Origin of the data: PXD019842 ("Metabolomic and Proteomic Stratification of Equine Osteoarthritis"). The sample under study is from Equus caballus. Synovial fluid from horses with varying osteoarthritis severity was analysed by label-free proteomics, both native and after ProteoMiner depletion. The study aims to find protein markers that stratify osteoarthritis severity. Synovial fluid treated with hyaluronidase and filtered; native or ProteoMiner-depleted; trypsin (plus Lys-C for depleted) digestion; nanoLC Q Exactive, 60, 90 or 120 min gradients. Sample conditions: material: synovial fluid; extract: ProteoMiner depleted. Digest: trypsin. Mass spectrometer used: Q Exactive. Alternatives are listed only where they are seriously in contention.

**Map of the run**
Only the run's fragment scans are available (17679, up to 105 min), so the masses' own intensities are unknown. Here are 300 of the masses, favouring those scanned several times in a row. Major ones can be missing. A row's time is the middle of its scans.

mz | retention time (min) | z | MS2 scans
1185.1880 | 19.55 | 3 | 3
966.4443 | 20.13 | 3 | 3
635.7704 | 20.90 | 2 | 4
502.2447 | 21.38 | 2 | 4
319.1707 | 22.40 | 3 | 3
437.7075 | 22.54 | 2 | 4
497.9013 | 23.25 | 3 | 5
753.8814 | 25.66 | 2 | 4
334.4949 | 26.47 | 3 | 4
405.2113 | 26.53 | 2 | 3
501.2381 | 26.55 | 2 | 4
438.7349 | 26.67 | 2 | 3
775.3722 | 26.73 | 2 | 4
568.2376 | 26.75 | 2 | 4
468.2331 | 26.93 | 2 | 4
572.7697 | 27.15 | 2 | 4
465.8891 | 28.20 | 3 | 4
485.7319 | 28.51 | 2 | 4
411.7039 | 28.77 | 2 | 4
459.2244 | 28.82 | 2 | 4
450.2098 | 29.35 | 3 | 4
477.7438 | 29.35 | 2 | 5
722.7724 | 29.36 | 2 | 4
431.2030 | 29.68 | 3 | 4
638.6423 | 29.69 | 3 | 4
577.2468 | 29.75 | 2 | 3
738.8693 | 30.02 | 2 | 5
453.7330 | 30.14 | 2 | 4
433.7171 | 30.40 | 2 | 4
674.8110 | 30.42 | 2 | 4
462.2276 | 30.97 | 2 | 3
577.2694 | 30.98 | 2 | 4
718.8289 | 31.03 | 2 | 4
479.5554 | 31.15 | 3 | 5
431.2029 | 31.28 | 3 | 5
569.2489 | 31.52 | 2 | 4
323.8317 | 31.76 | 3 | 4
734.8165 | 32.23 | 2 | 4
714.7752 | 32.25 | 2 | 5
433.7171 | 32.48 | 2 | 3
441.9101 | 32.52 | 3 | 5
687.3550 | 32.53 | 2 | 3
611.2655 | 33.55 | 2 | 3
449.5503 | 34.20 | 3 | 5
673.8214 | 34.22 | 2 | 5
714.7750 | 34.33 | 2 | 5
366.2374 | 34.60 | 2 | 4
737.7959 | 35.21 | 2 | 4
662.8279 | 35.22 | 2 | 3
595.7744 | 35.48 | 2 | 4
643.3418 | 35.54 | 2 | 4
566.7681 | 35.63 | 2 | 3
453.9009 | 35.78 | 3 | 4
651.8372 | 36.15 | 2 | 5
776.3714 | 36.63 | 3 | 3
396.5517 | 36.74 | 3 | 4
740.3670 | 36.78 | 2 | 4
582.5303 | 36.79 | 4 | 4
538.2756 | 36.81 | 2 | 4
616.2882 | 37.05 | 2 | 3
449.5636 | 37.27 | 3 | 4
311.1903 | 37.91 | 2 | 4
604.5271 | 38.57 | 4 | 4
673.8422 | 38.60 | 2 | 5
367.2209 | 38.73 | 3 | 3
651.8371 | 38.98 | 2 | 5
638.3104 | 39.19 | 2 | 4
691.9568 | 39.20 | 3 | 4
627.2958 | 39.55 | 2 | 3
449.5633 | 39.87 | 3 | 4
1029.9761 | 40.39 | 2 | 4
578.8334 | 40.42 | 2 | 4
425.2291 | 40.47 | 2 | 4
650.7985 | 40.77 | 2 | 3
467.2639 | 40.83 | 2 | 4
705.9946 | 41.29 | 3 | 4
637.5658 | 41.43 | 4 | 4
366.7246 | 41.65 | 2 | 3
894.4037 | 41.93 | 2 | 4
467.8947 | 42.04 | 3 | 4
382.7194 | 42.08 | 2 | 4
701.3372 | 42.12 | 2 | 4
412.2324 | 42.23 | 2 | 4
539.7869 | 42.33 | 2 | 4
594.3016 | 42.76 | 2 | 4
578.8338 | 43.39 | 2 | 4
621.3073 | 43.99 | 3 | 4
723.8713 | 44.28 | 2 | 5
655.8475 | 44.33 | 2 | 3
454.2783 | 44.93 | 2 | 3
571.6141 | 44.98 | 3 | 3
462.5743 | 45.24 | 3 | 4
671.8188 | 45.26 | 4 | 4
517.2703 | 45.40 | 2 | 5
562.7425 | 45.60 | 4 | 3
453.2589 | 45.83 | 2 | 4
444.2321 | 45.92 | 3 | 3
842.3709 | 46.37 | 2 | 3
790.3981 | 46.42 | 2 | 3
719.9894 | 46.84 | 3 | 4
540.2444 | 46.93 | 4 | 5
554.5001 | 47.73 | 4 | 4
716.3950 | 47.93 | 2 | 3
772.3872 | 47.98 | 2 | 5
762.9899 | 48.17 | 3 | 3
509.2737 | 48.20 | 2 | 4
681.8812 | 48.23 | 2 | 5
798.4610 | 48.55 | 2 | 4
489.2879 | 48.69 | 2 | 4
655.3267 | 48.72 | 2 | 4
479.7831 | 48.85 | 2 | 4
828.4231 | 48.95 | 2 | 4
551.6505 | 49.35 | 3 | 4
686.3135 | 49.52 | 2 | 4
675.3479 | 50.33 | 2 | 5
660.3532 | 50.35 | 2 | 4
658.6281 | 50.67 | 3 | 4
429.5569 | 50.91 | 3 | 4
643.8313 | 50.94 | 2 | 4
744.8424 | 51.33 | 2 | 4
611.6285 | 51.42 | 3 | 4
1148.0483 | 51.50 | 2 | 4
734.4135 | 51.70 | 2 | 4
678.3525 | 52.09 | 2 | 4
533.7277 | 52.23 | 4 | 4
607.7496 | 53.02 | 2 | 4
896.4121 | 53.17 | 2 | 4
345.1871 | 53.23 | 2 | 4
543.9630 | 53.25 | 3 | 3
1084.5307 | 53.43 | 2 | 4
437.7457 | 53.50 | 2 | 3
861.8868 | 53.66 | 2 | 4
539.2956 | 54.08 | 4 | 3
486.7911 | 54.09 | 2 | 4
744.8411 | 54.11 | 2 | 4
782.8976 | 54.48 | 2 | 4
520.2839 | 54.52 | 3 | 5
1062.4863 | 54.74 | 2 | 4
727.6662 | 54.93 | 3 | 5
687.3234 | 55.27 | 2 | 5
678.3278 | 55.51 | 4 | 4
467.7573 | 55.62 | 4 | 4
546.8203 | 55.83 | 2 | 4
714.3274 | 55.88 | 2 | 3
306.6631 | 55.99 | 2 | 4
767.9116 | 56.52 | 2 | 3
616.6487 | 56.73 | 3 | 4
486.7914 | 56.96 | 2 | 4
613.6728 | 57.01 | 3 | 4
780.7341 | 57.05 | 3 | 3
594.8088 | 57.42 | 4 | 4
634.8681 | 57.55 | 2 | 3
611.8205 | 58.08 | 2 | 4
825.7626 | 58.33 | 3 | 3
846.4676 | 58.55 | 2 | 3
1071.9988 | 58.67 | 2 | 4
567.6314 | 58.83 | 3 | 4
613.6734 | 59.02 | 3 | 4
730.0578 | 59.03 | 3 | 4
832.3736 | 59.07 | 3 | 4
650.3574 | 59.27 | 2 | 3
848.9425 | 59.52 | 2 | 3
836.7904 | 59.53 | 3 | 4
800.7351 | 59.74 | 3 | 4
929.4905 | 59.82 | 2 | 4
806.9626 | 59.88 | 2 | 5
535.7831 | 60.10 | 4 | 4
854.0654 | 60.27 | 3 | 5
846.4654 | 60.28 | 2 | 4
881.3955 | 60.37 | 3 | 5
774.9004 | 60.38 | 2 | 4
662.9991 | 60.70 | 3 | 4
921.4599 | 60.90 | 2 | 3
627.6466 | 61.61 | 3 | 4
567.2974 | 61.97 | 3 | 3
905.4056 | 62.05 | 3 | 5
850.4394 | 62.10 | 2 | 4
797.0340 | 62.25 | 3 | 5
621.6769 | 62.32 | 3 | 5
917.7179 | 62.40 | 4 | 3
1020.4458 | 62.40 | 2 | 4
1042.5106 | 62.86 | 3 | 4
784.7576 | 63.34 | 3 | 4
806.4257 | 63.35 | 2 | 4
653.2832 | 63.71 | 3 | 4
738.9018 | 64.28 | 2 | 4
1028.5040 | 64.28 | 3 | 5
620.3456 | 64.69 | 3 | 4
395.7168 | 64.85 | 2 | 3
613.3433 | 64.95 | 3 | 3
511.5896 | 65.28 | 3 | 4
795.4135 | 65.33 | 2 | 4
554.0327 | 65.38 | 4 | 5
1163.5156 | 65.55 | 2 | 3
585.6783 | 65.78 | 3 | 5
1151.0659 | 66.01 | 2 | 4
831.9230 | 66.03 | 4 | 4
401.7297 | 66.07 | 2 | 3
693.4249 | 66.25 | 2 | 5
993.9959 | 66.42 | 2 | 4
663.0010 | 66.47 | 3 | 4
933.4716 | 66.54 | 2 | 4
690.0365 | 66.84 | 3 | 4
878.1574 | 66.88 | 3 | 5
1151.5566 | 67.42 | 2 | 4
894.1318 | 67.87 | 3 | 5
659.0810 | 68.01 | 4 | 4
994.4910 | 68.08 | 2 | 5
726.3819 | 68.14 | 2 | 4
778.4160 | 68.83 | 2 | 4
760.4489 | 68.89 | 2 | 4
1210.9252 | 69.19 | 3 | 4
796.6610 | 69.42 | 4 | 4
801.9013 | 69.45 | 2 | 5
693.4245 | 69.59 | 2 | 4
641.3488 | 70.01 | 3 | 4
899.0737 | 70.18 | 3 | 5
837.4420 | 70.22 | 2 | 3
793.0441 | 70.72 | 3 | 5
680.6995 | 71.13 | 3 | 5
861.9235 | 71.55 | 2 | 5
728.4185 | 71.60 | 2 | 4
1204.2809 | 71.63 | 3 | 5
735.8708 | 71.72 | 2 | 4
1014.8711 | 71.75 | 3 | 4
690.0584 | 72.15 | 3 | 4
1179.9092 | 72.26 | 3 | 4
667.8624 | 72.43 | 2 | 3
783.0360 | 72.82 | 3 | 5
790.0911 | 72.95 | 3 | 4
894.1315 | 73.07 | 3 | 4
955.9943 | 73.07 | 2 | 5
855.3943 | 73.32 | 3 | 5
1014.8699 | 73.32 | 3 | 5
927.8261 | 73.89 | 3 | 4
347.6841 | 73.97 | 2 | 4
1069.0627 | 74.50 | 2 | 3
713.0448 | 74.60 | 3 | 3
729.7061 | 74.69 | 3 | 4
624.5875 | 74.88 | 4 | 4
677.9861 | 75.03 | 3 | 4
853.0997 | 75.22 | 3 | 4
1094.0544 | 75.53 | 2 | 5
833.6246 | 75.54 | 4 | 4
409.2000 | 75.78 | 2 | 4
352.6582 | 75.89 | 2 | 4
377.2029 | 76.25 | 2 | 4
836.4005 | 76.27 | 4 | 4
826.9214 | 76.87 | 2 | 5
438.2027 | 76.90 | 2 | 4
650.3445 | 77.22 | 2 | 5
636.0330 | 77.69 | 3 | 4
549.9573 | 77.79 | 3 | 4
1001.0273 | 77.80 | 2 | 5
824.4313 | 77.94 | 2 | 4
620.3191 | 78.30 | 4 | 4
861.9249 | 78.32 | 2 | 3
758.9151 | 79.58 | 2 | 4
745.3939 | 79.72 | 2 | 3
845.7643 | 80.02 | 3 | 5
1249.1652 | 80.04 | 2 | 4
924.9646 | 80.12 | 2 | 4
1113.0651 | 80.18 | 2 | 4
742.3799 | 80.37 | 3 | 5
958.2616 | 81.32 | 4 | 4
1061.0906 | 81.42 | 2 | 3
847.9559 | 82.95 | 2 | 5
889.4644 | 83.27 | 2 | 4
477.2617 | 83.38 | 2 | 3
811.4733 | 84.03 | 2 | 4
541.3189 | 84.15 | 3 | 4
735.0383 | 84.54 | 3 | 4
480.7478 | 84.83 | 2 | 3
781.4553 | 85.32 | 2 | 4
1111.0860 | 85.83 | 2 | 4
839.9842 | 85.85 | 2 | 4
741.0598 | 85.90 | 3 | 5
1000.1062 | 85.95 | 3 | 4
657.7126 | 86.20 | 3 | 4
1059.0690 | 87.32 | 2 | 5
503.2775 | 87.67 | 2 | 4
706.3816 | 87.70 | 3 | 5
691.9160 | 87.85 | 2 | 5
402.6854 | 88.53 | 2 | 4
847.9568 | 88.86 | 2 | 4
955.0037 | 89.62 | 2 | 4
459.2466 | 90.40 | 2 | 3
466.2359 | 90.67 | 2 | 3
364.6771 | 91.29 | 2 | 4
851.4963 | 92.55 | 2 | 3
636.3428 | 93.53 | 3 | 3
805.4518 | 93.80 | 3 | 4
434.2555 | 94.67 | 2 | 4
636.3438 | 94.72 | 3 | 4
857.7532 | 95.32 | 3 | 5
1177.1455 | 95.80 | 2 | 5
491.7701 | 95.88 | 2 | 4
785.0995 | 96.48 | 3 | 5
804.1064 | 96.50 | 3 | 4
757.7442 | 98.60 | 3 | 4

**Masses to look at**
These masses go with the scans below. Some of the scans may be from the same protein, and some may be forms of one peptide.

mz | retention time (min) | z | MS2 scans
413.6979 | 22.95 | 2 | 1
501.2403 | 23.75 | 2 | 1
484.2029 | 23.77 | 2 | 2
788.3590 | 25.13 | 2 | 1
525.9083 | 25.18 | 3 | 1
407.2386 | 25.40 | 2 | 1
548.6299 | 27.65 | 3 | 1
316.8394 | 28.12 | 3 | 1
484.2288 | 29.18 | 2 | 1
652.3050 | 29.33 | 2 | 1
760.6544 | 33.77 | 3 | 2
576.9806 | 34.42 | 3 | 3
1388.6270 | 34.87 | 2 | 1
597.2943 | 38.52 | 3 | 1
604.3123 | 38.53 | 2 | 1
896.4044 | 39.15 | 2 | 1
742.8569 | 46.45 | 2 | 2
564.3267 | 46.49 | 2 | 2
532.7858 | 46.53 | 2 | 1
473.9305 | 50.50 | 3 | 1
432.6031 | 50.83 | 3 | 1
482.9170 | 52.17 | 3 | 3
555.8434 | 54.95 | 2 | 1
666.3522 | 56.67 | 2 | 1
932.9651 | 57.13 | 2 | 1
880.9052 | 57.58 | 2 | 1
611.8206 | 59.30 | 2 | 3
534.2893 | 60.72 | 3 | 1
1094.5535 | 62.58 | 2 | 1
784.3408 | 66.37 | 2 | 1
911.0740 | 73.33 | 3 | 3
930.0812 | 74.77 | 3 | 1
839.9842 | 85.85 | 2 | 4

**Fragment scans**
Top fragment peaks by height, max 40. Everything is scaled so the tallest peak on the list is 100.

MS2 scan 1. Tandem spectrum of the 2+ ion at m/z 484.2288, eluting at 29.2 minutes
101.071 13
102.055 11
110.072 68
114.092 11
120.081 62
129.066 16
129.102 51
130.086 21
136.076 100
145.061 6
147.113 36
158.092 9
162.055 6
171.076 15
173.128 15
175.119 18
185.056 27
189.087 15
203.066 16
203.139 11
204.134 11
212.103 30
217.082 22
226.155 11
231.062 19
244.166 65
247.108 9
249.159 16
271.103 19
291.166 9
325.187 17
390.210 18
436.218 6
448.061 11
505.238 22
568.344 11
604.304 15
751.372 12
Putative peptide: TDFVDQSR
Match probability: 99%
Source protein: Sushi, nidogen and EGF-like domain-containing protein 1 (SNED1, F6RXB8)
Ions assigned: imm(Q) at 101.071; imm(F) at 120.081; y1-NH3 at 158.092; y1 at 175.119; a2 at 189.087; b2 at 217.082; y3 at 390.210; y4 at 505.238; y5 at 604.304; y6 at 751.372

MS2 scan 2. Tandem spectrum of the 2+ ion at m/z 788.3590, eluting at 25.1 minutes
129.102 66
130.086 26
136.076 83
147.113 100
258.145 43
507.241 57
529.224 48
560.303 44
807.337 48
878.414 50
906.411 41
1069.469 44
Putative peptide: [Carbamidomethyl]-RASTSSC[Carbamidomethyl]VYSSGEK
Match probability: 35%
Source protein: Complement component 4 binding protein alpha (C4BPA, A0A3Q2HVB6), if the peptide is right
Ions assigned: y1-H2O at 129.102; y1-NH3 at 130.086; imm(Y) at 136.076; y1 at 147.113; y2-H2O at 258.145; y5 at 507.241; b7 at 807.337; a8 at 878.414; b8 at 906.411; b9 at 1069.469

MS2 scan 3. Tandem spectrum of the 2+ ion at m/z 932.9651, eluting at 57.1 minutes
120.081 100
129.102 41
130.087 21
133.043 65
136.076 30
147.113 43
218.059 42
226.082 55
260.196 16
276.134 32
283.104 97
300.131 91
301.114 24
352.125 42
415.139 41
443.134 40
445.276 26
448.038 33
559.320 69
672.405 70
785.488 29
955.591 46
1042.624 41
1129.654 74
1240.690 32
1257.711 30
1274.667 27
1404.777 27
Putative peptide: ENGC[Carbamidomethyl]FQSSGLLLNNAIK
Match probability: 99%
Source protein: Pregnancy zone protein (LOC100061763, F6REX3)
Ions assigned: imm(F) at 120.081; y1-H2O at 129.102; y1-NH3 at 130.087; imm(C(cam)) at 133.043; y1 at 147.113; int. GC[Carbamidomethyl] at 218.059; b2-H2O at 226.082; y2 at 260.196; int. FQ at 276.134; b3-H2O at 283.104; int. NNA at 300.131; b3 at 301.114; b4-H2O at 443.134; y4 at 445.276; y5 at 559.320; y6 at 672.405; y7 at 785.488; y9 at 955.591; y10 at 1042.624; y11 at 1129.654; y12-NH3 at 1240.690; y12 at 1257.711; y13 at 1404.777

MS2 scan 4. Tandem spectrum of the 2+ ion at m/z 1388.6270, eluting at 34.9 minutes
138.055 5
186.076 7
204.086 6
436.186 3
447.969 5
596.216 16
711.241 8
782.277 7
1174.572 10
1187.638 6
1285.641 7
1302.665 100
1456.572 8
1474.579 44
Putative peptide: no confident match

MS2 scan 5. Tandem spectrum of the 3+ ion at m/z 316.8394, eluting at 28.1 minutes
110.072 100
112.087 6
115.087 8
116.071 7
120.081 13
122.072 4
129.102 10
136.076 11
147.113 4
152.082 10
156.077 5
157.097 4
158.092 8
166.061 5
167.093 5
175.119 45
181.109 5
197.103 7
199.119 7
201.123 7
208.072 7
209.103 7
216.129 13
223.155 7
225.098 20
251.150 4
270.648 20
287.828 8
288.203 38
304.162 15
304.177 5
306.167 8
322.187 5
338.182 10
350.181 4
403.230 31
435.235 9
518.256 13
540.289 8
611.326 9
Putative peptide: HSLTHTPR
Match probability: 85%
Source protein: Odd-skipped related transciption factor 2 (OSR2, F6SP65)
Ions assigned: imm(H) at 110.072; imm(R-NH3) at 112.087; y1-NH3 at 158.092; y1 at 175.119; a2 at 197.103; int. SL at 201.123; b2 at 225.098; y5 2+ at 306.167; b3 at 338.182; y5 at 611.326

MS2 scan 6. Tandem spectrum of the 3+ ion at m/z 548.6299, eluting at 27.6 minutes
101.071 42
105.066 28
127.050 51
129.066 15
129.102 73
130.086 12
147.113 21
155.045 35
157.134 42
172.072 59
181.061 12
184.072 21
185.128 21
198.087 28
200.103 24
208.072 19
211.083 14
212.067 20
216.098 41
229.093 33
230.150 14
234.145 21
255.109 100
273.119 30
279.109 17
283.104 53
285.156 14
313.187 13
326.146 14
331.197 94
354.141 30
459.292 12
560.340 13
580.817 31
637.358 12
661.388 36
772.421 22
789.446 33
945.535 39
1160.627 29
Putative peptide: GNGAAISQGVQTTKPSK
Match probability: 99%
Source protein: a variant or close relative of Immmunoglobulin lambda light chain variable region (IGL, A0A0A1E6L5)
Ions assigned: imm(Q) at 101.071; int. GA at 129.066; y1-H2O at 129.102; y1-NH3 at 130.086; y1 at 147.113; b2-NH3 at 155.045; int. AI-CO at 157.134; b2 at 172.072; int. AI at 185.128; int. SQ-H2O at 198.087; int. GAA at 200.103; b3-H2O at 211.083; b3-NH3 at 212.067; int. SQ at 216.098; b3 at 229.093; y4 2+ at 230.150; y2 at 234.145; int. SQG-H2O at 255.109; int. SQG at 273.119; b4-NH3 at 283.104; int. QGV at 285.156; y3-H2O at 313.187; y3 at 331.197; b5-NH3 at 354.141; y4 at 459.292; y5 at 560.340; y11 2+ at 580.817; y12 2+ at 637.358; y6 at 661.388; y7-NH3 at 772.421; y7 at 789.446; y9 at 945.535; y11 at 1160.627

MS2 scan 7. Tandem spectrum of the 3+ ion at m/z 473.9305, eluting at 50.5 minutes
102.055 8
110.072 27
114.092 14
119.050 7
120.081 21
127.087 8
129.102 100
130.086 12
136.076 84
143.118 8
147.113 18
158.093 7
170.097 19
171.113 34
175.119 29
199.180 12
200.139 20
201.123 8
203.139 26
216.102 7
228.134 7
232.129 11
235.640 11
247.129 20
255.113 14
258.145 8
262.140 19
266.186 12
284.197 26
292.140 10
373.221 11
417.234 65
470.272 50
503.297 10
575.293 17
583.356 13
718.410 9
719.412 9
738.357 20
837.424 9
Putative peptide: H[Carbamidomethyl]PPSVYVLPPTR
Match probability: 55%
Other candidates: [Carbamidomethyl]-HPPSVYVLPPTR (confidence 15%)
Source protein: Ig mu chain C region (IGHM, A0A3Q2H908), if the peptide is right
Ions assigned for the first candidate: imm(H) at 110.072; imm(Y) at 136.076; y1-NH3 at 158.093; y1 at 175.119; y4 2+ at 235.640; b2 at 292.140; y3 at 373.221; y4 at 470.272; b5 at 575.293; y5 at 583.356; b6 at 738.357; b7 at 837.424

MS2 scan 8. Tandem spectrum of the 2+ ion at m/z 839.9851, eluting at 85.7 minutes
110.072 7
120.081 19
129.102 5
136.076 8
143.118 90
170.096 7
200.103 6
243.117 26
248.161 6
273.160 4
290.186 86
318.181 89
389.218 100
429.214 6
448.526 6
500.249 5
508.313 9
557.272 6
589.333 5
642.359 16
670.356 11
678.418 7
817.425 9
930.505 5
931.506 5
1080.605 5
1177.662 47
Putative peptide: [Carbamidomethyl]-IFAIPPSFAGIFLTK
Match probability: 70%
Source protein: Ig mu chain C region (IGHM, A0A3Q2H908), if the peptide is right
Ions assigned: imm(F) at 120.081; y1-H2O at 129.102; a1 at 143.118; y2 at 248.161; a2 at 290.186; b2 at 318.181; b3 at 389.218; int. PPSF at 429.214; int. PPSFA at 500.249; y4 at 508.313; int. PPSFAG at 557.272; y11 2+ at 589.333; y6 at 678.418; b8 at 930.505; b8 M+1 at 931.506; y10 at 1080.605; y11 at 1177.662

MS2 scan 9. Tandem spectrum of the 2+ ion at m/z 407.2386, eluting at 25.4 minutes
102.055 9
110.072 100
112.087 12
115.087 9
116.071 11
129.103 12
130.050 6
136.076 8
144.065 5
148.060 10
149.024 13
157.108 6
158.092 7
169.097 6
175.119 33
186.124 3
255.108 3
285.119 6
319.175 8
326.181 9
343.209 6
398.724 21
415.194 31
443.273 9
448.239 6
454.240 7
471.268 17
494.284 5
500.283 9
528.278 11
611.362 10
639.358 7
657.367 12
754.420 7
Putative peptide: none found

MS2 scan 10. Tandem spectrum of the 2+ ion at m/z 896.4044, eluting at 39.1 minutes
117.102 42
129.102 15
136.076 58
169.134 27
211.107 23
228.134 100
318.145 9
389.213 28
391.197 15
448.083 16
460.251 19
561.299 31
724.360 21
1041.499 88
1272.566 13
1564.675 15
Putative peptide: VQYEC[Carbamidomethyl]APGYYTAGGQK
Match probability: 99%
Source protein: Coagulation factor XIII B chain (F13B, A0A9L0S2P1)
Ions assigned: y1-H2O at 129.102; imm(Y) at 136.076; b2-NH3 at 211.107; b2 at 228.134; int. PGY at 318.145; y4 at 389.213; b3 at 391.197; y5 at 460.251; y6 at 561.299; y7 at 724.360; y10 at 1041.499; y12 at 1272.566; y14 at 1564.675

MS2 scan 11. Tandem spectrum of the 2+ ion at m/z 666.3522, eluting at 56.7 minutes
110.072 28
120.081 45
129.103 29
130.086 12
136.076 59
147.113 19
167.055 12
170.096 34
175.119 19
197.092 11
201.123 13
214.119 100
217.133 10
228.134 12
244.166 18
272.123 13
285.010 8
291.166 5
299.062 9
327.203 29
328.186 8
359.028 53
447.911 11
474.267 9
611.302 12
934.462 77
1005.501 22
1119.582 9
Putative peptide: VNLAPFSEE[Carbamidomethyl]LR
Match probability: 70%
Other candidates: VNLAPFSE[Carbamidomethyl]ELR (confidence 5%)
Source protein: Apolipoprotein A-I (APOA1, A0A9L0RR06), if the peptide is right
Ions assigned for the first candidate: imm(F) at 120.081; y1 at 175.119; b2-NH3 at 197.092; b2 at 214.119; int. NL at 228.134; b3 at 327.203; y3 at 474.267; y7 at 934.462; y8 at 1005.501

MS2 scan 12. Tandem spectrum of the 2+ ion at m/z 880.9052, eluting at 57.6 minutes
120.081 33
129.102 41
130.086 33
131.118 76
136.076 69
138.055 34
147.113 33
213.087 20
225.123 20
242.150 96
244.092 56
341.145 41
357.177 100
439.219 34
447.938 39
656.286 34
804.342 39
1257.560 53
Putative peptide: LQDFPDQLSDYYEK
Match probability: 90%
Source protein: Apolipoprotein B (APOB, A0A3Q2HRX3)
Ions assigned: imm(F) at 120.081; y1-H2O at 129.102; y1-NH3 at 130.086; imm(Y) at 136.076; y1 at 147.113; int. PD at 213.087; b2-NH3 at 225.123; b2 at 242.150; int. QD at 244.092; int. PDQ at 341.145; b3 at 357.177; y3 at 439.219; int. PDQLSD at 656.286; y6 at 804.342; y10 at 1257.560

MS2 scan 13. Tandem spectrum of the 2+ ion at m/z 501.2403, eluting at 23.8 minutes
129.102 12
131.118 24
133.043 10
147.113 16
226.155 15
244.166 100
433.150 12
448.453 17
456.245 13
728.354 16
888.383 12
Putative peptide: IC[Carbamidomethyl]GNTPDPK
Match probability: 99%
Source protein: Immunoglobulin heavy constant mu (IGHM, H9GZQ9)
Ions assigned: y1-H2O at 129.102; imm(C(cam)) at 133.043; y1 at 147.113; y2-H2O at 226.155; y2 at 244.166; int. C[Carbamidomethyl]GNT at 433.150; y4 at 456.245; y7 at 728.354; y8 at 888.383

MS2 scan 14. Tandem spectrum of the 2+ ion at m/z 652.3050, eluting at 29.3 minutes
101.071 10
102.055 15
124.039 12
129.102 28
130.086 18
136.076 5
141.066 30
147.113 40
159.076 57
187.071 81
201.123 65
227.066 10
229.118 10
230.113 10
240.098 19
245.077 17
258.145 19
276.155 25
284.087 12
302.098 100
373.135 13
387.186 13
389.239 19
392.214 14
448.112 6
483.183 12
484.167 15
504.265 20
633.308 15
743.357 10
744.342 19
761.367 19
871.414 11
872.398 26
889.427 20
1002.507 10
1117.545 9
Putative peptide: GEDIQQEDIEK
Match probability: 99%
Source protein: Lipocalin/cytosolic fatty-acid binding domain-containing protein (LOC106781327, A0A9L0T441)
Ions assigned: imm(Q) at 101.071; imm(E) at 102.055; y1-H2O at 129.102; y1-NH3 at 130.086; y1 at 147.113; a2 at 159.076; b2 at 187.071; int. DI-CO at 201.123; int. ED-H2O at 227.066; int. DI at 229.118; int. ED at 245.077; y2-H2O at 258.145; y2 at 276.155; b3-H2O at 284.087; b3 at 302.098; int. QED at 373.135; y3 at 389.239; y4 at 504.265; y5 at 633.308; y6-H2O at 743.357; y6-NH3 at 744.342; y6 at 761.367; y7-H2O at 871.414; y7-NH3 at 872.398; y7 at 889.427; y8 at 1002.507; y9 at 1117.545

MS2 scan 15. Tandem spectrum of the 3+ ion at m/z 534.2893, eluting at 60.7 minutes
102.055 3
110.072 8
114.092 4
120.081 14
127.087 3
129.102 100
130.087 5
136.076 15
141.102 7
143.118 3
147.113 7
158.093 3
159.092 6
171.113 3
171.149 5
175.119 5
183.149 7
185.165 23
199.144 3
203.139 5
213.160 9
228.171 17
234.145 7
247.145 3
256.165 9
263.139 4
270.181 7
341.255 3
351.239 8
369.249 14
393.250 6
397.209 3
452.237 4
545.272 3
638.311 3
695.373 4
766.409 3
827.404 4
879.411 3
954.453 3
Putative peptide: LVLWGEHAGQLYSK
Match probability: 99%
Source protein: Apolipoprotein B (APOB, A0A3Q2HRX3)
Ions assigned: imm(E) at 102.055; imm(H) at 110.072; y1-H2O at 129.102; y1-NH3 at 130.087; imm(Y) at 136.076; y1 at 147.113; imm(W) at 159.092; a2 at 185.165; b2 at 213.160; y2 at 234.145; y3 at 397.209; y8 2+ at 452.237; y10 2+ at 545.272; y11 2+ at 638.311; y6 at 695.373; y7 at 766.409

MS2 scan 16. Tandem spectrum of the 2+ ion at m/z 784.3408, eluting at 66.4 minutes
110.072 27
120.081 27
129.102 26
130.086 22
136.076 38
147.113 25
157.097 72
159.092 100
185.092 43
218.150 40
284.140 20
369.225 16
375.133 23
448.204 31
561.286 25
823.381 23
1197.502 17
Putative peptide: SPWC[Carbamidomethyl]DVFDIDDAK
Match probability: 99%
Source protein: Multiple inositol polyphosphate phosphatase 1 (MINPP1, A0A9L0TIY7)
Ions assigned: imm(F) at 120.081; y1-H2O at 129.102; y1-NH3 at 130.086; y1 at 147.113; a2 at 157.097; imm(W) at 159.092; b2 at 185.092; y2 at 218.150; int. PW at 284.140; int. C[Carbamidomethyl]DV at 375.133; y4 at 448.204; y5 at 561.286; y7 at 823.381; y10 at 1197.502

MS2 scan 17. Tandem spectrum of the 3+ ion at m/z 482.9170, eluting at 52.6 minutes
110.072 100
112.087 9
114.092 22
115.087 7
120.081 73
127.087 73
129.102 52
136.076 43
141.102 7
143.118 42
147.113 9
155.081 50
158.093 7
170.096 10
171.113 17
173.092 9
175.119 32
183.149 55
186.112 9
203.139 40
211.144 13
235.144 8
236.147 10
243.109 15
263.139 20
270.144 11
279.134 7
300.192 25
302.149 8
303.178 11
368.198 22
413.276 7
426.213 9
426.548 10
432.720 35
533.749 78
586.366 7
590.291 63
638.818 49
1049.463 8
Putative peptide: VAPLSDEFREGAR
Match probability: 99%
Source protein: Apolipoprotein A-I (APOA1, A0A3Q2KK07)
Ions assigned: imm(R-NH3) at 112.087; imm(F) at 120.081; a2 at 143.118; y1-NH3 at 158.093; b2 at 171.113; y1 at 175.119; int. PL-CO at 183.149; int. PL at 211.144; y3 at 303.178; y6 2+ at 368.198; y11 3+ at 426.213; y11 3+ M+1 at 426.548; y7 2+ at 432.720; y9 2+ at 533.749; y10 2+ at 590.291; y11 2+ at 638.818; y9-NH3 at 1049.463

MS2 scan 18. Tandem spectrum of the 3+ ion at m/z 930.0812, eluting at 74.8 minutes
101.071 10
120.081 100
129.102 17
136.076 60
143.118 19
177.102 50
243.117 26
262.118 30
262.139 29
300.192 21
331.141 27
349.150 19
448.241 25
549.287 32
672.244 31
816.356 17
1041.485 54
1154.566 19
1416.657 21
Putative peptide: [Carbamidomethyl]-FGSYC[Carbamidomethyl]PTTC[Carbamidomethyl]GIADFLSNYQTSVDK
Match probability: 40%
Source protein: Fibrinogen gamma chain (FGG, F6W2Y1), if the peptide is right
Ions assigned: imm(Q) at 101.071; imm(F) at 120.081; y1-H2O at 129.102; imm(Y) at 136.076; a1 at 177.102; b2 at 262.118; y2 at 262.139; b3-H2O at 331.141; b3 at 349.150; y4 at 448.241; y5 at 549.287; b5 at 672.244; y9 at 1041.485; y10 at 1154.566; y12 at 1416.657

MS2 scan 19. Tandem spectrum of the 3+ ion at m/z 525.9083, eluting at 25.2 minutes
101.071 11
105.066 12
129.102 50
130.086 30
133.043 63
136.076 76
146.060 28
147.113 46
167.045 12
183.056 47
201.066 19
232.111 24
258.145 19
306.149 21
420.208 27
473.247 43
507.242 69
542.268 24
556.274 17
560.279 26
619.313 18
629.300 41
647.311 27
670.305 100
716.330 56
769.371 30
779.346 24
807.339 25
Putative peptide: [Carbamidomethyl]-RASTSSC[Carbamidomethyl]VYSSGEK
Match probability: 70%
Source protein: Complement component 4 binding protein alpha (C4BPA, A0A3Q2HVB6), if the peptide is right
Ions assigned: y1-H2O at 129.102; y1-NH3 at 130.086; imm(C(cam)) at 133.043; imm(Y) at 136.076; y1 at 147.113; y2-H2O at 258.145; y4 at 420.208; b4 at 473.247; y5 at 507.242; b5-H2O at 542.268; b5 at 560.279; a6 at 619.313; b6-H2O at 629.300; b6 at 647.311; y6 at 670.305; y7 at 769.371; a7 at 779.346; b7 at 807.339

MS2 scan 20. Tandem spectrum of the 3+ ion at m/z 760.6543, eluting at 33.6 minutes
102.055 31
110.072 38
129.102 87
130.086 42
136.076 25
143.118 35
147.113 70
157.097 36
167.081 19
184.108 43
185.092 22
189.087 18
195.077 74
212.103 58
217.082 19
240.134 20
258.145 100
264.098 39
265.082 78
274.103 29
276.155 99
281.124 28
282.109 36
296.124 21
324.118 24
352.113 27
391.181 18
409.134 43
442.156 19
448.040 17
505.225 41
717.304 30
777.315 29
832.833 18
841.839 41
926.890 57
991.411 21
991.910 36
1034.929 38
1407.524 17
Putative peptide: NPSEGLEENYC[Carbamidomethyl]RNPDNDEK
Match probability: 99%
Source protein: Plasminogen (PLG, A0A9L0SQ87)
Ions assigned: imm(E) at 102.055; y1-H2O at 129.102; y1-NH3 at 130.086; imm(Y) at 136.076; y1 at 147.113; int. PS-CO at 157.097; int. PS-H2O at 167.081; a2 at 184.108; int. PS at 185.092; int. SE-CO at 189.087; b2-NH3 at 195.077; b2 at 212.103; int. SE at 217.082; y2-H2O at 258.145; int. SEG at 274.103; y2 at 276.155; b3-H2O at 281.124; b3-NH3 at 282.109; y3 at 391.181; int. PDND at 442.156; y4 at 505.225; y6 at 717.304; y12 2+ at 777.315; y13-H2O 2+ at 832.833; y13 2+ at 841.839; y15 2+ at 926.890; y16 2+ at 991.411; y16 2+ M+1 at 991.910; y17 2+ at 1034.929

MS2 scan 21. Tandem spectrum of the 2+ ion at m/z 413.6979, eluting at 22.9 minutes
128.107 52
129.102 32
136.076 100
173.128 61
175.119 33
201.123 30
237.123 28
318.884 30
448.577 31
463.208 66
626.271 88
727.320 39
Putative peptide: VTYGC[Carbamidomethyl]AR
Match probability: 85%
Other candidates: VTFC[Carbamidomethyl]GSR (confidence 10%)
Source protein: Coagulation factor XIII B chain (F13B, A0A9L0S2P1)
Ions assigned for the first candidate: imm(Y) at 136.076; a2 at 173.128; y1 at 175.119; b2 at 201.123; y4 at 463.208; y5 at 626.271; y6 at 727.320

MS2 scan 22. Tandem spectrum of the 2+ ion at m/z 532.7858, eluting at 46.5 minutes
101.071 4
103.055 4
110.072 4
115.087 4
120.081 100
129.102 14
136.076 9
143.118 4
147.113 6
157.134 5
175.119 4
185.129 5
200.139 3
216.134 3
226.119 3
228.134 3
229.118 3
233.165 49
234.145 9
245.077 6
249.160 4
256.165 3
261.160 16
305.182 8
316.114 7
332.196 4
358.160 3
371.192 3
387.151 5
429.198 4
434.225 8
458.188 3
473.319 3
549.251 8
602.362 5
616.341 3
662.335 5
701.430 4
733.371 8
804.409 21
Putative peptide: FLAAIDEASK
Match probability: 99%
Source protein: Apolipoprotein A-I (APOA1, A0A9L0RR06)
Ions assigned: imm(F) at 120.081; y1-H2O at 129.102; y1 at 147.113; int. LA-CO at 157.134; int. LA at 185.129; y2-H2O at 216.134; int. ID at 229.118; a2 at 233.165; y2 at 234.145; int. DE at 245.077; int. LAA at 256.165; b2 at 261.160; y3 at 305.182; int. DEA at 316.114; b3 at 332.196; int. IDE at 358.160; int. AAID at 371.192; int. AIDE at 429.198; y4 at 434.225; y5 at 549.251; y6 at 662.335; y7 at 733.371; y8 at 804.409

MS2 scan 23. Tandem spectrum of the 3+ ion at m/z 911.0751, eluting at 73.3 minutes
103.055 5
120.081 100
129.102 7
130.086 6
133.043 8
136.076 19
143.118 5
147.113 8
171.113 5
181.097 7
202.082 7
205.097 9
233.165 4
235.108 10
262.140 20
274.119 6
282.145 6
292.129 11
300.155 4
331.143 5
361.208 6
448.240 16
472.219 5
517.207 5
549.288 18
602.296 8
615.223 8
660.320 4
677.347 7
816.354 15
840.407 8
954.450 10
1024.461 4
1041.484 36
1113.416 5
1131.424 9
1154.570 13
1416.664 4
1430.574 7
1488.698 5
Putative peptide: FGSYC[Carbamidomethyl]PTTC[Carbamidomethyl]GIADFLSNYQTSVDK
Match probability: 99%
Source protein: Fibrinogen gamma chain (FGG, F6W2Y1)
Ions assigned: imm(F) at 120.081; y1-H2O at 129.102; y1-NH3 at 130.086; imm(C(cam)) at 133.043; imm(Y) at 136.076; int. GI-CO at 143.118; y1 at 147.113; int. GI at 171.113; int. SN at 202.082; b2 at 205.097; y2 at 262.140; b3-H2O at 274.119; int. PTT-H2O at 282.145; b3 at 292.129; int. PTT at 300.155; int. C[Carbamidomethyl]GI at 331.143; y3 at 361.208; y4 at 448.240; int. PTTC[Carbamidomethyl]G at 517.207; y5 at 549.288; b5 at 615.223; y6-NH3 at 660.320; y6 at 677.347; y7 at 840.407; y8 at 954.450; y9-NH3 at 1024.461; y9 at 1041.484; b10-H2O at 1113.416; b10 at 1131.424; y10 at 1154.570; y12 at 1416.664; b13 at 1430.574

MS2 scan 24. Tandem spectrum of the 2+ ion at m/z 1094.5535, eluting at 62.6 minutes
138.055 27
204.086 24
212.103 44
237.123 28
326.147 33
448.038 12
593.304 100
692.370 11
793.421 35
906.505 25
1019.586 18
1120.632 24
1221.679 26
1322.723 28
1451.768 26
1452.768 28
Putative peptide: TYPNNFETTTLITVPTGYR
Match probability: 99%
Source protein: Complement C1r subcomponent (C1R, F6Z5L1)
Ions assigned: int. PN at 212.103; a2 at 237.123; int. PNN at 326.147; y5 at 593.304; y6 at 692.370; y7 at 793.421; y8 at 906.505; y9 at 1019.586; y10 at 1120.632; y11 at 1221.679; y12 at 1322.723; y13 at 1451.768; y13 M+1 at 1452.768

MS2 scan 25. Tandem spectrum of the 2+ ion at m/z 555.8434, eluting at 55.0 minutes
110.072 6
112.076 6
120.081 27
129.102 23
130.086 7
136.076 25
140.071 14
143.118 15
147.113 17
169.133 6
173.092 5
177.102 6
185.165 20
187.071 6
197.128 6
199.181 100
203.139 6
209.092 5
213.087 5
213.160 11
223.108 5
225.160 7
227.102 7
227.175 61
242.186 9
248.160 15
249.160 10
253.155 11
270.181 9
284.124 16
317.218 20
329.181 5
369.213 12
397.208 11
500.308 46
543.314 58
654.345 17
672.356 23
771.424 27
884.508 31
Putative peptide: LLLVEPEGIK
Match probability: 99%
Source protein: Alpha-2-macroglobulin (A2M, F6QAD8)
Ions assigned: y1-H2O at 129.102; y1-NH3 at 130.086; y1 at 147.113; int. LV-CO at 185.165; int. EG at 187.071; a2 at 199.181; int. EP-H2O at 209.092; int. LV at 213.160; int. EP at 227.102; b2 at 227.175; y2-H2O at 242.186; int. PEG at 284.124; y3 at 317.218; int. PEGI at 397.208; y5 at 543.314; y6-H2O at 654.345; y6 at 672.356; y7 at 771.424; y8 at 884.508

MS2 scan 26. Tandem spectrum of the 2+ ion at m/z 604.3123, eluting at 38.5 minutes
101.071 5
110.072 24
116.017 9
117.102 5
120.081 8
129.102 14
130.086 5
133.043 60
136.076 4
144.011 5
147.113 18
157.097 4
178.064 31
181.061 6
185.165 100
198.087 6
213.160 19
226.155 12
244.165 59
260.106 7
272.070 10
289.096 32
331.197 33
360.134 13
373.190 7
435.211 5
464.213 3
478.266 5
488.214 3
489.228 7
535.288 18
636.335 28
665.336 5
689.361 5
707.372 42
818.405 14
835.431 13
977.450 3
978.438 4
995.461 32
Putative peptide: LVC[Carbamidomethyl]QATGFSPK
Match probability: 99%
Source protein: Ig mu chain C region (IGHM, A0A3Q2H908)
Ions assigned: imm(Q) at 101.071; imm(F) at 120.081; y1-H2O at 129.102; y1-NH3 at 130.086; imm(C(cam)) at 133.043; y1 at 147.113; a2 at 185.165; b2 at 213.160; y2-H2O at 226.155; y2 at 244.165; int. VC[Carbamidomethyl] at 260.106; int. C[Carbamidomethyl]Q at 289.096; y3 at 331.197; int. C[Carbamidomethyl]QA at 360.134; b3 at 373.190; y4 at 478.266; y9-H2O 2+ at 489.228; y5 at 535.288; y6 at 636.335; y7-H2O at 689.361; y7 at 707.372; y8-NH3 at 818.405; y8 at 835.431; y9-H2O at 977.450; y9-NH3 at 978.438; y9 at 995.461

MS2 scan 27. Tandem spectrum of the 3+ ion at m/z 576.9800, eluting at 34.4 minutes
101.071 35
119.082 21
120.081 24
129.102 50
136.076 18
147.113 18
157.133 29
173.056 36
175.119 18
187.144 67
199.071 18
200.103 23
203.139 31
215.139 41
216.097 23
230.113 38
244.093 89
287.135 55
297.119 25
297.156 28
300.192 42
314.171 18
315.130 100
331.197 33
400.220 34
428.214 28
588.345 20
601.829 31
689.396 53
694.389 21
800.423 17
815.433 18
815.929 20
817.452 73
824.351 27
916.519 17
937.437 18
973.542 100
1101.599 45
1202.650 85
Putative peptide: VN[Deamidated]GAAITQGVQTTRPSK
Match probability: 40%
Source protein: a variant or close relative of Immmunoglobulin lambda light chain variable region (IGL, A0A0A1E6L5), if the peptide is right
Ions assigned: imm(Q) at 101.071; y1-H2O at 129.102; y1 at 147.113; int. GAA at 200.103; int. N[Deamidated]GA at 244.093; int. TQG at 287.135; y3-NH3 at 314.171; int. N[Deamidated]GAA at 315.130; y3 at 331.197; y7-H2O 2+ at 400.220; y5 at 588.345; y11 2+ at 601.829; y6 at 689.396; y7-NH3 at 800.423; y16 2+ at 815.433; y16 2+ M+1 at 815.929; y7 at 817.452; y8 at 916.519; y9 at 973.542; y10 at 1101.599; y11 at 1202.650

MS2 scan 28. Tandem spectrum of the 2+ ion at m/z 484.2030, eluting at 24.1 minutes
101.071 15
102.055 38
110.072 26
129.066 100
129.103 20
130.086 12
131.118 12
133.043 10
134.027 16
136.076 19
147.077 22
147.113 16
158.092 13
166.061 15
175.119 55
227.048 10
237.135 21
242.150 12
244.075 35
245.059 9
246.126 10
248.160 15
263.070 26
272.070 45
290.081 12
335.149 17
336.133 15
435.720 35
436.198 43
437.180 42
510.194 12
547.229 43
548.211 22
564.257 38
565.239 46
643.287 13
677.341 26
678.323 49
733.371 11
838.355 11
Putative peptide: EC[Carbamidomethyl]LQ[Deamidated]TC[Carbamidomethyl]R
Match probability: 90%
Source protein: Protein AMBP (AMBP, A0A5F5PEG5)
Ions assigned: a1 at 102.055; imm(C(cam)) at 133.043; y1-NH3 at 158.092; y1 at 175.119; b2-H2O at 272.070; b2 at 290.081; y2 at 335.149; y3 at 436.198; y4-H2O at 547.229; y4-NH3 at 548.211; y4 at 565.239; y5 at 678.323; y6 at 838.355

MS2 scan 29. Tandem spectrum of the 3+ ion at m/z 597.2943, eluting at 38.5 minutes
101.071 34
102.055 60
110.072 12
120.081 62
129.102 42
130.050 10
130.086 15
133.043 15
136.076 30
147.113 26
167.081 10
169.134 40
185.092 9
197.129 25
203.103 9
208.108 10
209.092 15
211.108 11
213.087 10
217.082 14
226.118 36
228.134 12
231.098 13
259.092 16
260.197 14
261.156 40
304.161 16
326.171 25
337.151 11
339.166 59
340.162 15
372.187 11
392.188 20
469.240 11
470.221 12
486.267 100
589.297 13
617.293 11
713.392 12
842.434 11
Putative peptide: PVESGFTTEEVQPQNK
Match probability: 99%
Source protein: Ig mu chain C region (IGHM, A0A3Q2H908)
Ions assigned: imm(Q) at 101.071; imm(E) at 102.055; imm(F) at 120.081; y1-H2O at 129.102; y1-NH3 at 130.086; y1 at 147.113; a2 at 169.134; int. TT-H2O at 185.092; b2 at 197.129; int. TT at 203.103; int. TE-H2O at 213.087; int. ES at 217.082; int. QP at 226.118; int. VQ at 228.134; int. TE at 231.098; int. EE at 259.092; y2 at 261.156; b3 at 326.171; int. PQN at 340.162; y3-NH3 at 372.187; y4-NH3 at 469.240; b5 at 470.221; y4 at 486.267; a6 at 589.297; b6 at 617.293; y6 at 713.392; y7 at 842.434

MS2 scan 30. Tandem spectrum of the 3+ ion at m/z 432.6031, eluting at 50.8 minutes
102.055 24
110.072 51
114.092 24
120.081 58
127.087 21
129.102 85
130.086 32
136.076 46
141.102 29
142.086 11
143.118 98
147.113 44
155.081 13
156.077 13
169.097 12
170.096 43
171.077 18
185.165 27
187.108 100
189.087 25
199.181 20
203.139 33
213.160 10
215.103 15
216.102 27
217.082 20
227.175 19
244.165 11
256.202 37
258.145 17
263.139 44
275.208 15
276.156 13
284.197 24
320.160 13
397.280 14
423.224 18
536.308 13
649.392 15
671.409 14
Putative peptide: [Carbamidomethyl]-LLLVEPEGIKK
Match probability: 65%
Source protein: Alpha-2-macroglobulin (A2M, F6QAD8), if the peptide is right
Ions assigned: imm(E) at 102.055; y1-H2O at 129.102; y1-NH3 at 130.086; a1 at 143.118; y1 at 147.113; a2 at 256.202; y2 at 275.208; b2 at 284.197; b3 at 397.280; y6 at 671.409

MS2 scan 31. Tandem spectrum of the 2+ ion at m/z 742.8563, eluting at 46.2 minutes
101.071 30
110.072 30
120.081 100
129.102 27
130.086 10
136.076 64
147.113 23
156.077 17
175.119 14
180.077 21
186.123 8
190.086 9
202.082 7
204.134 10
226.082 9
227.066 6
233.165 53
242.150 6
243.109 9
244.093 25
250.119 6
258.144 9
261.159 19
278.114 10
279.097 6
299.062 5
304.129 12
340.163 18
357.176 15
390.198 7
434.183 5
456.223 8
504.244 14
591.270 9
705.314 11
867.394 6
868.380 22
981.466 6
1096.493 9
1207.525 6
Putative peptide: FLQDIYNSNNQ[Deamidated]K
Match probability: 55%
Other candidates: FLQDIYNSNN[Deamidated]QK (confidence 40%)
Source protein: Fibrinogen gamma chain (FGG, F6W2Y1)
Ions assigned for the first candidate: imm(Q) at 101.071; imm(F) at 120.081; y1-H2O at 129.102; y1-NH3 at 130.086; imm(Y) at 136.076; y1 at 147.113; int. NS at 202.082; a2 at 233.165; int. LQ at 242.150; int. QD at 244.093; int. YN-CO at 250.119; y2-H2O at 258.144; b2 at 261.159; int. YN at 278.114; int. LQD at 357.176; y3 at 390.198; b4 at 504.244; y5 at 591.270; y6 at 705.314; y7 at 868.380; b8 at 981.466; y9 at 1096.493; y10-NH3 at 1207.525

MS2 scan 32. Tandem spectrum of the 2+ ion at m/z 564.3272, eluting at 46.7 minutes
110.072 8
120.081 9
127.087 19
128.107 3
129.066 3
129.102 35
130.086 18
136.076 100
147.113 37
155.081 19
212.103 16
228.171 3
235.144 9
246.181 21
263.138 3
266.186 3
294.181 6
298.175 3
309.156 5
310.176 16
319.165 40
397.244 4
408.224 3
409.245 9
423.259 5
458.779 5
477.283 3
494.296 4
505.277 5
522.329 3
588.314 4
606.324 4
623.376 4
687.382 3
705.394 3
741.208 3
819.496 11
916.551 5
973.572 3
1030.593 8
Putative peptide: PGGPPVTVIYK
Match probability: 99%
Source protein: Ig-like domain-containing protein (A0A3Q2I2H1)
Ions assigned: a2 at 127.087; y1-H2O at 129.102; y1-NH3 at 130.086; imm(Y) at 136.076; y1 at 147.113; b2 at 155.081; b3 at 212.103; int. PPV at 294.181; int. PVT at 298.175; b4 at 309.156; y2 at 310.176; int. PVTV at 397.244; y3 at 423.259; y8 2+ at 458.779; a6 at 477.283; int. PPVTV at 494.296; b6 at 505.277; y4 at 522.329; b7-H2O at 588.314; b7 at 606.324; y5 at 623.376; b8-H2O at 687.382; b8 at 705.394; y7 at 819.496; y8 at 916.551; y9 at 973.572; y10 at 1030.593

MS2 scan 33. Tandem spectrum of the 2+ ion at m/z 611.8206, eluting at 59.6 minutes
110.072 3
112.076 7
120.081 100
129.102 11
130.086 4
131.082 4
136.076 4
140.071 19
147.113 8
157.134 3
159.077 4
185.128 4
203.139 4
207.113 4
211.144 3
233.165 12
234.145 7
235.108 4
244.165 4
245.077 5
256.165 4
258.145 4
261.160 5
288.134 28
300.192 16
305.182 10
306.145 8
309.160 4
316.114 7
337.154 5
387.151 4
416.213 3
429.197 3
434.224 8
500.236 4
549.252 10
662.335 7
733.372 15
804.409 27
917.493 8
Compared with scan 22, the neutral mass is about 158.07 Da heavier. The peaks in common include that scan's y1, y2, y3, y4, y5, y6, y7 and y8.
Putative peptide: ASFLAAIDEASK
Match probability: 99%
Source protein: Apolipoprotein A-I (APOA1, A0A9L0RR06)
Ions assigned: imm(F) at 120.081; y1-H2O at 129.102; y1-NH3 at 130.086; a2 at 131.082; y1 at 147.113; int. LA-CO at 157.134; b2 at 159.077; int. LA at 185.128; int. SF-CO at 207.113; int. FL-CO at 233.165; y2 at 234.145; int. SF at 235.108; int. DE at 245.077; int. LAA at 256.165; int. FL at 261.160; b3-H2O at 288.134; y3 at 305.182; b3 at 306.145; int. DEA at 316.114; y4-H2O at 416.213; int. AIDE at 429.197; y4 at 434.224; y5 at 549.252; y6 at 662.335; y7 at 733.372; y8 at 804.409; y9 at 917.493

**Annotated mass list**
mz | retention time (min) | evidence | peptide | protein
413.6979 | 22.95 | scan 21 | VTYGC[Carbamidomethyl]AR | F13B
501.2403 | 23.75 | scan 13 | IC[Carbamidomethyl]GNTPDPK | IGHM
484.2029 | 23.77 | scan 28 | EC[Carbamidomethyl]LQ[Deamidated]TC[Carbamidomethyl]R | AMBP
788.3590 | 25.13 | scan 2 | [Carbamidomethyl]-RASTSSC[Carbamidomethyl]VYSSGEK (only a guess) | C4BPA, if the peptide is right
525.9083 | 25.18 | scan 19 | [Carbamidomethyl]-RASTSSC[Carbamidomethyl]VYSSGEK (uncertain) | C4BPA, if the peptide is right
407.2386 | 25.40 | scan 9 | no label | -
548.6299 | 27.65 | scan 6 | GNGAAISQGVQTTKPSK | a variant or close relative of IGL
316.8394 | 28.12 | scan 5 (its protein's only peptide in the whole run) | HSLTHTPR | OSR2 (rests on one peptide)
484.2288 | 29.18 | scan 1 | TDFVDQSR | SNED1
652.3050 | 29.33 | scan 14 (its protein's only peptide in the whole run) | GEDIQQEDIEK | Lipocalin/cytosolic fatty-acid binding domain-containing protein (A0A9L0T441) (rests on one peptide)
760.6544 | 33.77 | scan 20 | NPSEGLEENYC[Carbamidomethyl]RNPDNDEK | PLG
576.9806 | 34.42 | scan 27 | VN[Deamidated]GAAITQGVQTTRPSK (only a guess) | a variant or close relative of IGL, if the peptide is right
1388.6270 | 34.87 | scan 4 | no label | -
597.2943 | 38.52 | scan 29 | PVESGFTTEEVQPQNK | IGHM
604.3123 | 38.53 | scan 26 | LVC[Carbamidomethyl]QATGFSPK | IGHM
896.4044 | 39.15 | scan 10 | VQYEC[Carbamidomethyl]APGYYTAGGQK | F13B
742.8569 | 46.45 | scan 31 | FLQDIYNSNNQ[Deamidated]K (site uncertain) | FGG
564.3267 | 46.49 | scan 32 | PGGPPVTVIYK | Ig-like domain-containing protein (A0A3Q2I2H1)
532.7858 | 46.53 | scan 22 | FLAAIDEASK | APOA1
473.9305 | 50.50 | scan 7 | H[Carbamidomethyl]PPSVYVLPPTR (uncertain) | IGHM, if the peptide is right
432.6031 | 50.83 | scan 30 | [Carbamidomethyl]-LLLVEPEGIKK (uncertain) | A2M, if the peptide is right
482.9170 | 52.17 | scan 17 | VAPLSDEFREGAR | APOA1
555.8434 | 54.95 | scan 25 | LLLVEPEGIK | A2M
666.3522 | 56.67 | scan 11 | VNLAPFSEE[Carbamidomethyl]LR (uncertain) | APOA1, if the peptide is right
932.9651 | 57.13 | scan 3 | ENGC[Carbamidomethyl]FQSSGLLLNNAIK | Pregnancy zone protein (F6REX3)
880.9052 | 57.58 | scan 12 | LQDFPDQLSDYYEK | APOB
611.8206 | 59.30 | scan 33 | ASFLAAIDEASK | APOA1
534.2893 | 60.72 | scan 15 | LVLWGEHAGQLYSK | APOB
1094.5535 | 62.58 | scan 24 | TYPNNFETTTLITVPTGYR | C1R
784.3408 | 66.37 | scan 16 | SPWC[Carbamidomethyl]DVFDIDDAK | MINPP1
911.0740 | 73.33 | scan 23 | FGSYC[Carbamidomethyl]PTTC[Carbamidomethyl]GIADFLSNYQTSVDK | FGG
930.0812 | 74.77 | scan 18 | [Carbamidomethyl]-FGSYC[Carbamidomethyl]PTTC[Carbamidomethyl]GIADFLSNYQTSVDK (only a guess) | FGG, if the peptide is right
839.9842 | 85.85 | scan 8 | [Carbamidomethyl]-IFAIPPSFAGIFLTK (uncertain) | IGHM, if the peptide is right

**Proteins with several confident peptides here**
- Scans 10 and 21: 2 peptides of Coagulation factor XIII B chain (F13B, A0A9L0S2P1). These scans cover residues 230-245 and 414-420 of its 727 residues.
- Scans 12 and 15: 2 peptides of Apolipoprotein B (APOB, A0A3Q2HRX3). These scans cover residues 1911-1924 and 4497-4510 of its 4562 residues.
- Scans 22 and 33: 2 peptides of Apolipoprotein A-I (APOA1, A0A9L0RR06). These scans cover residues 235-246 of its 251 residues. Scan 11 may belong here too.
- Scans 23 and 31: 2 peptides of Fibrinogen gamma chain (FGG, F6W2Y1). These scans cover residues 41-64 and 135-146 of its 444 residues. Scan 18 may belong here too.
- Scans 26 and 29: 2 peptides of Ig mu chain C region (IGHM, A0A3Q2H908). These scans cover residues 259-269 and 281-296 of its 601 residues. Scans 7 and 8 may belong here too.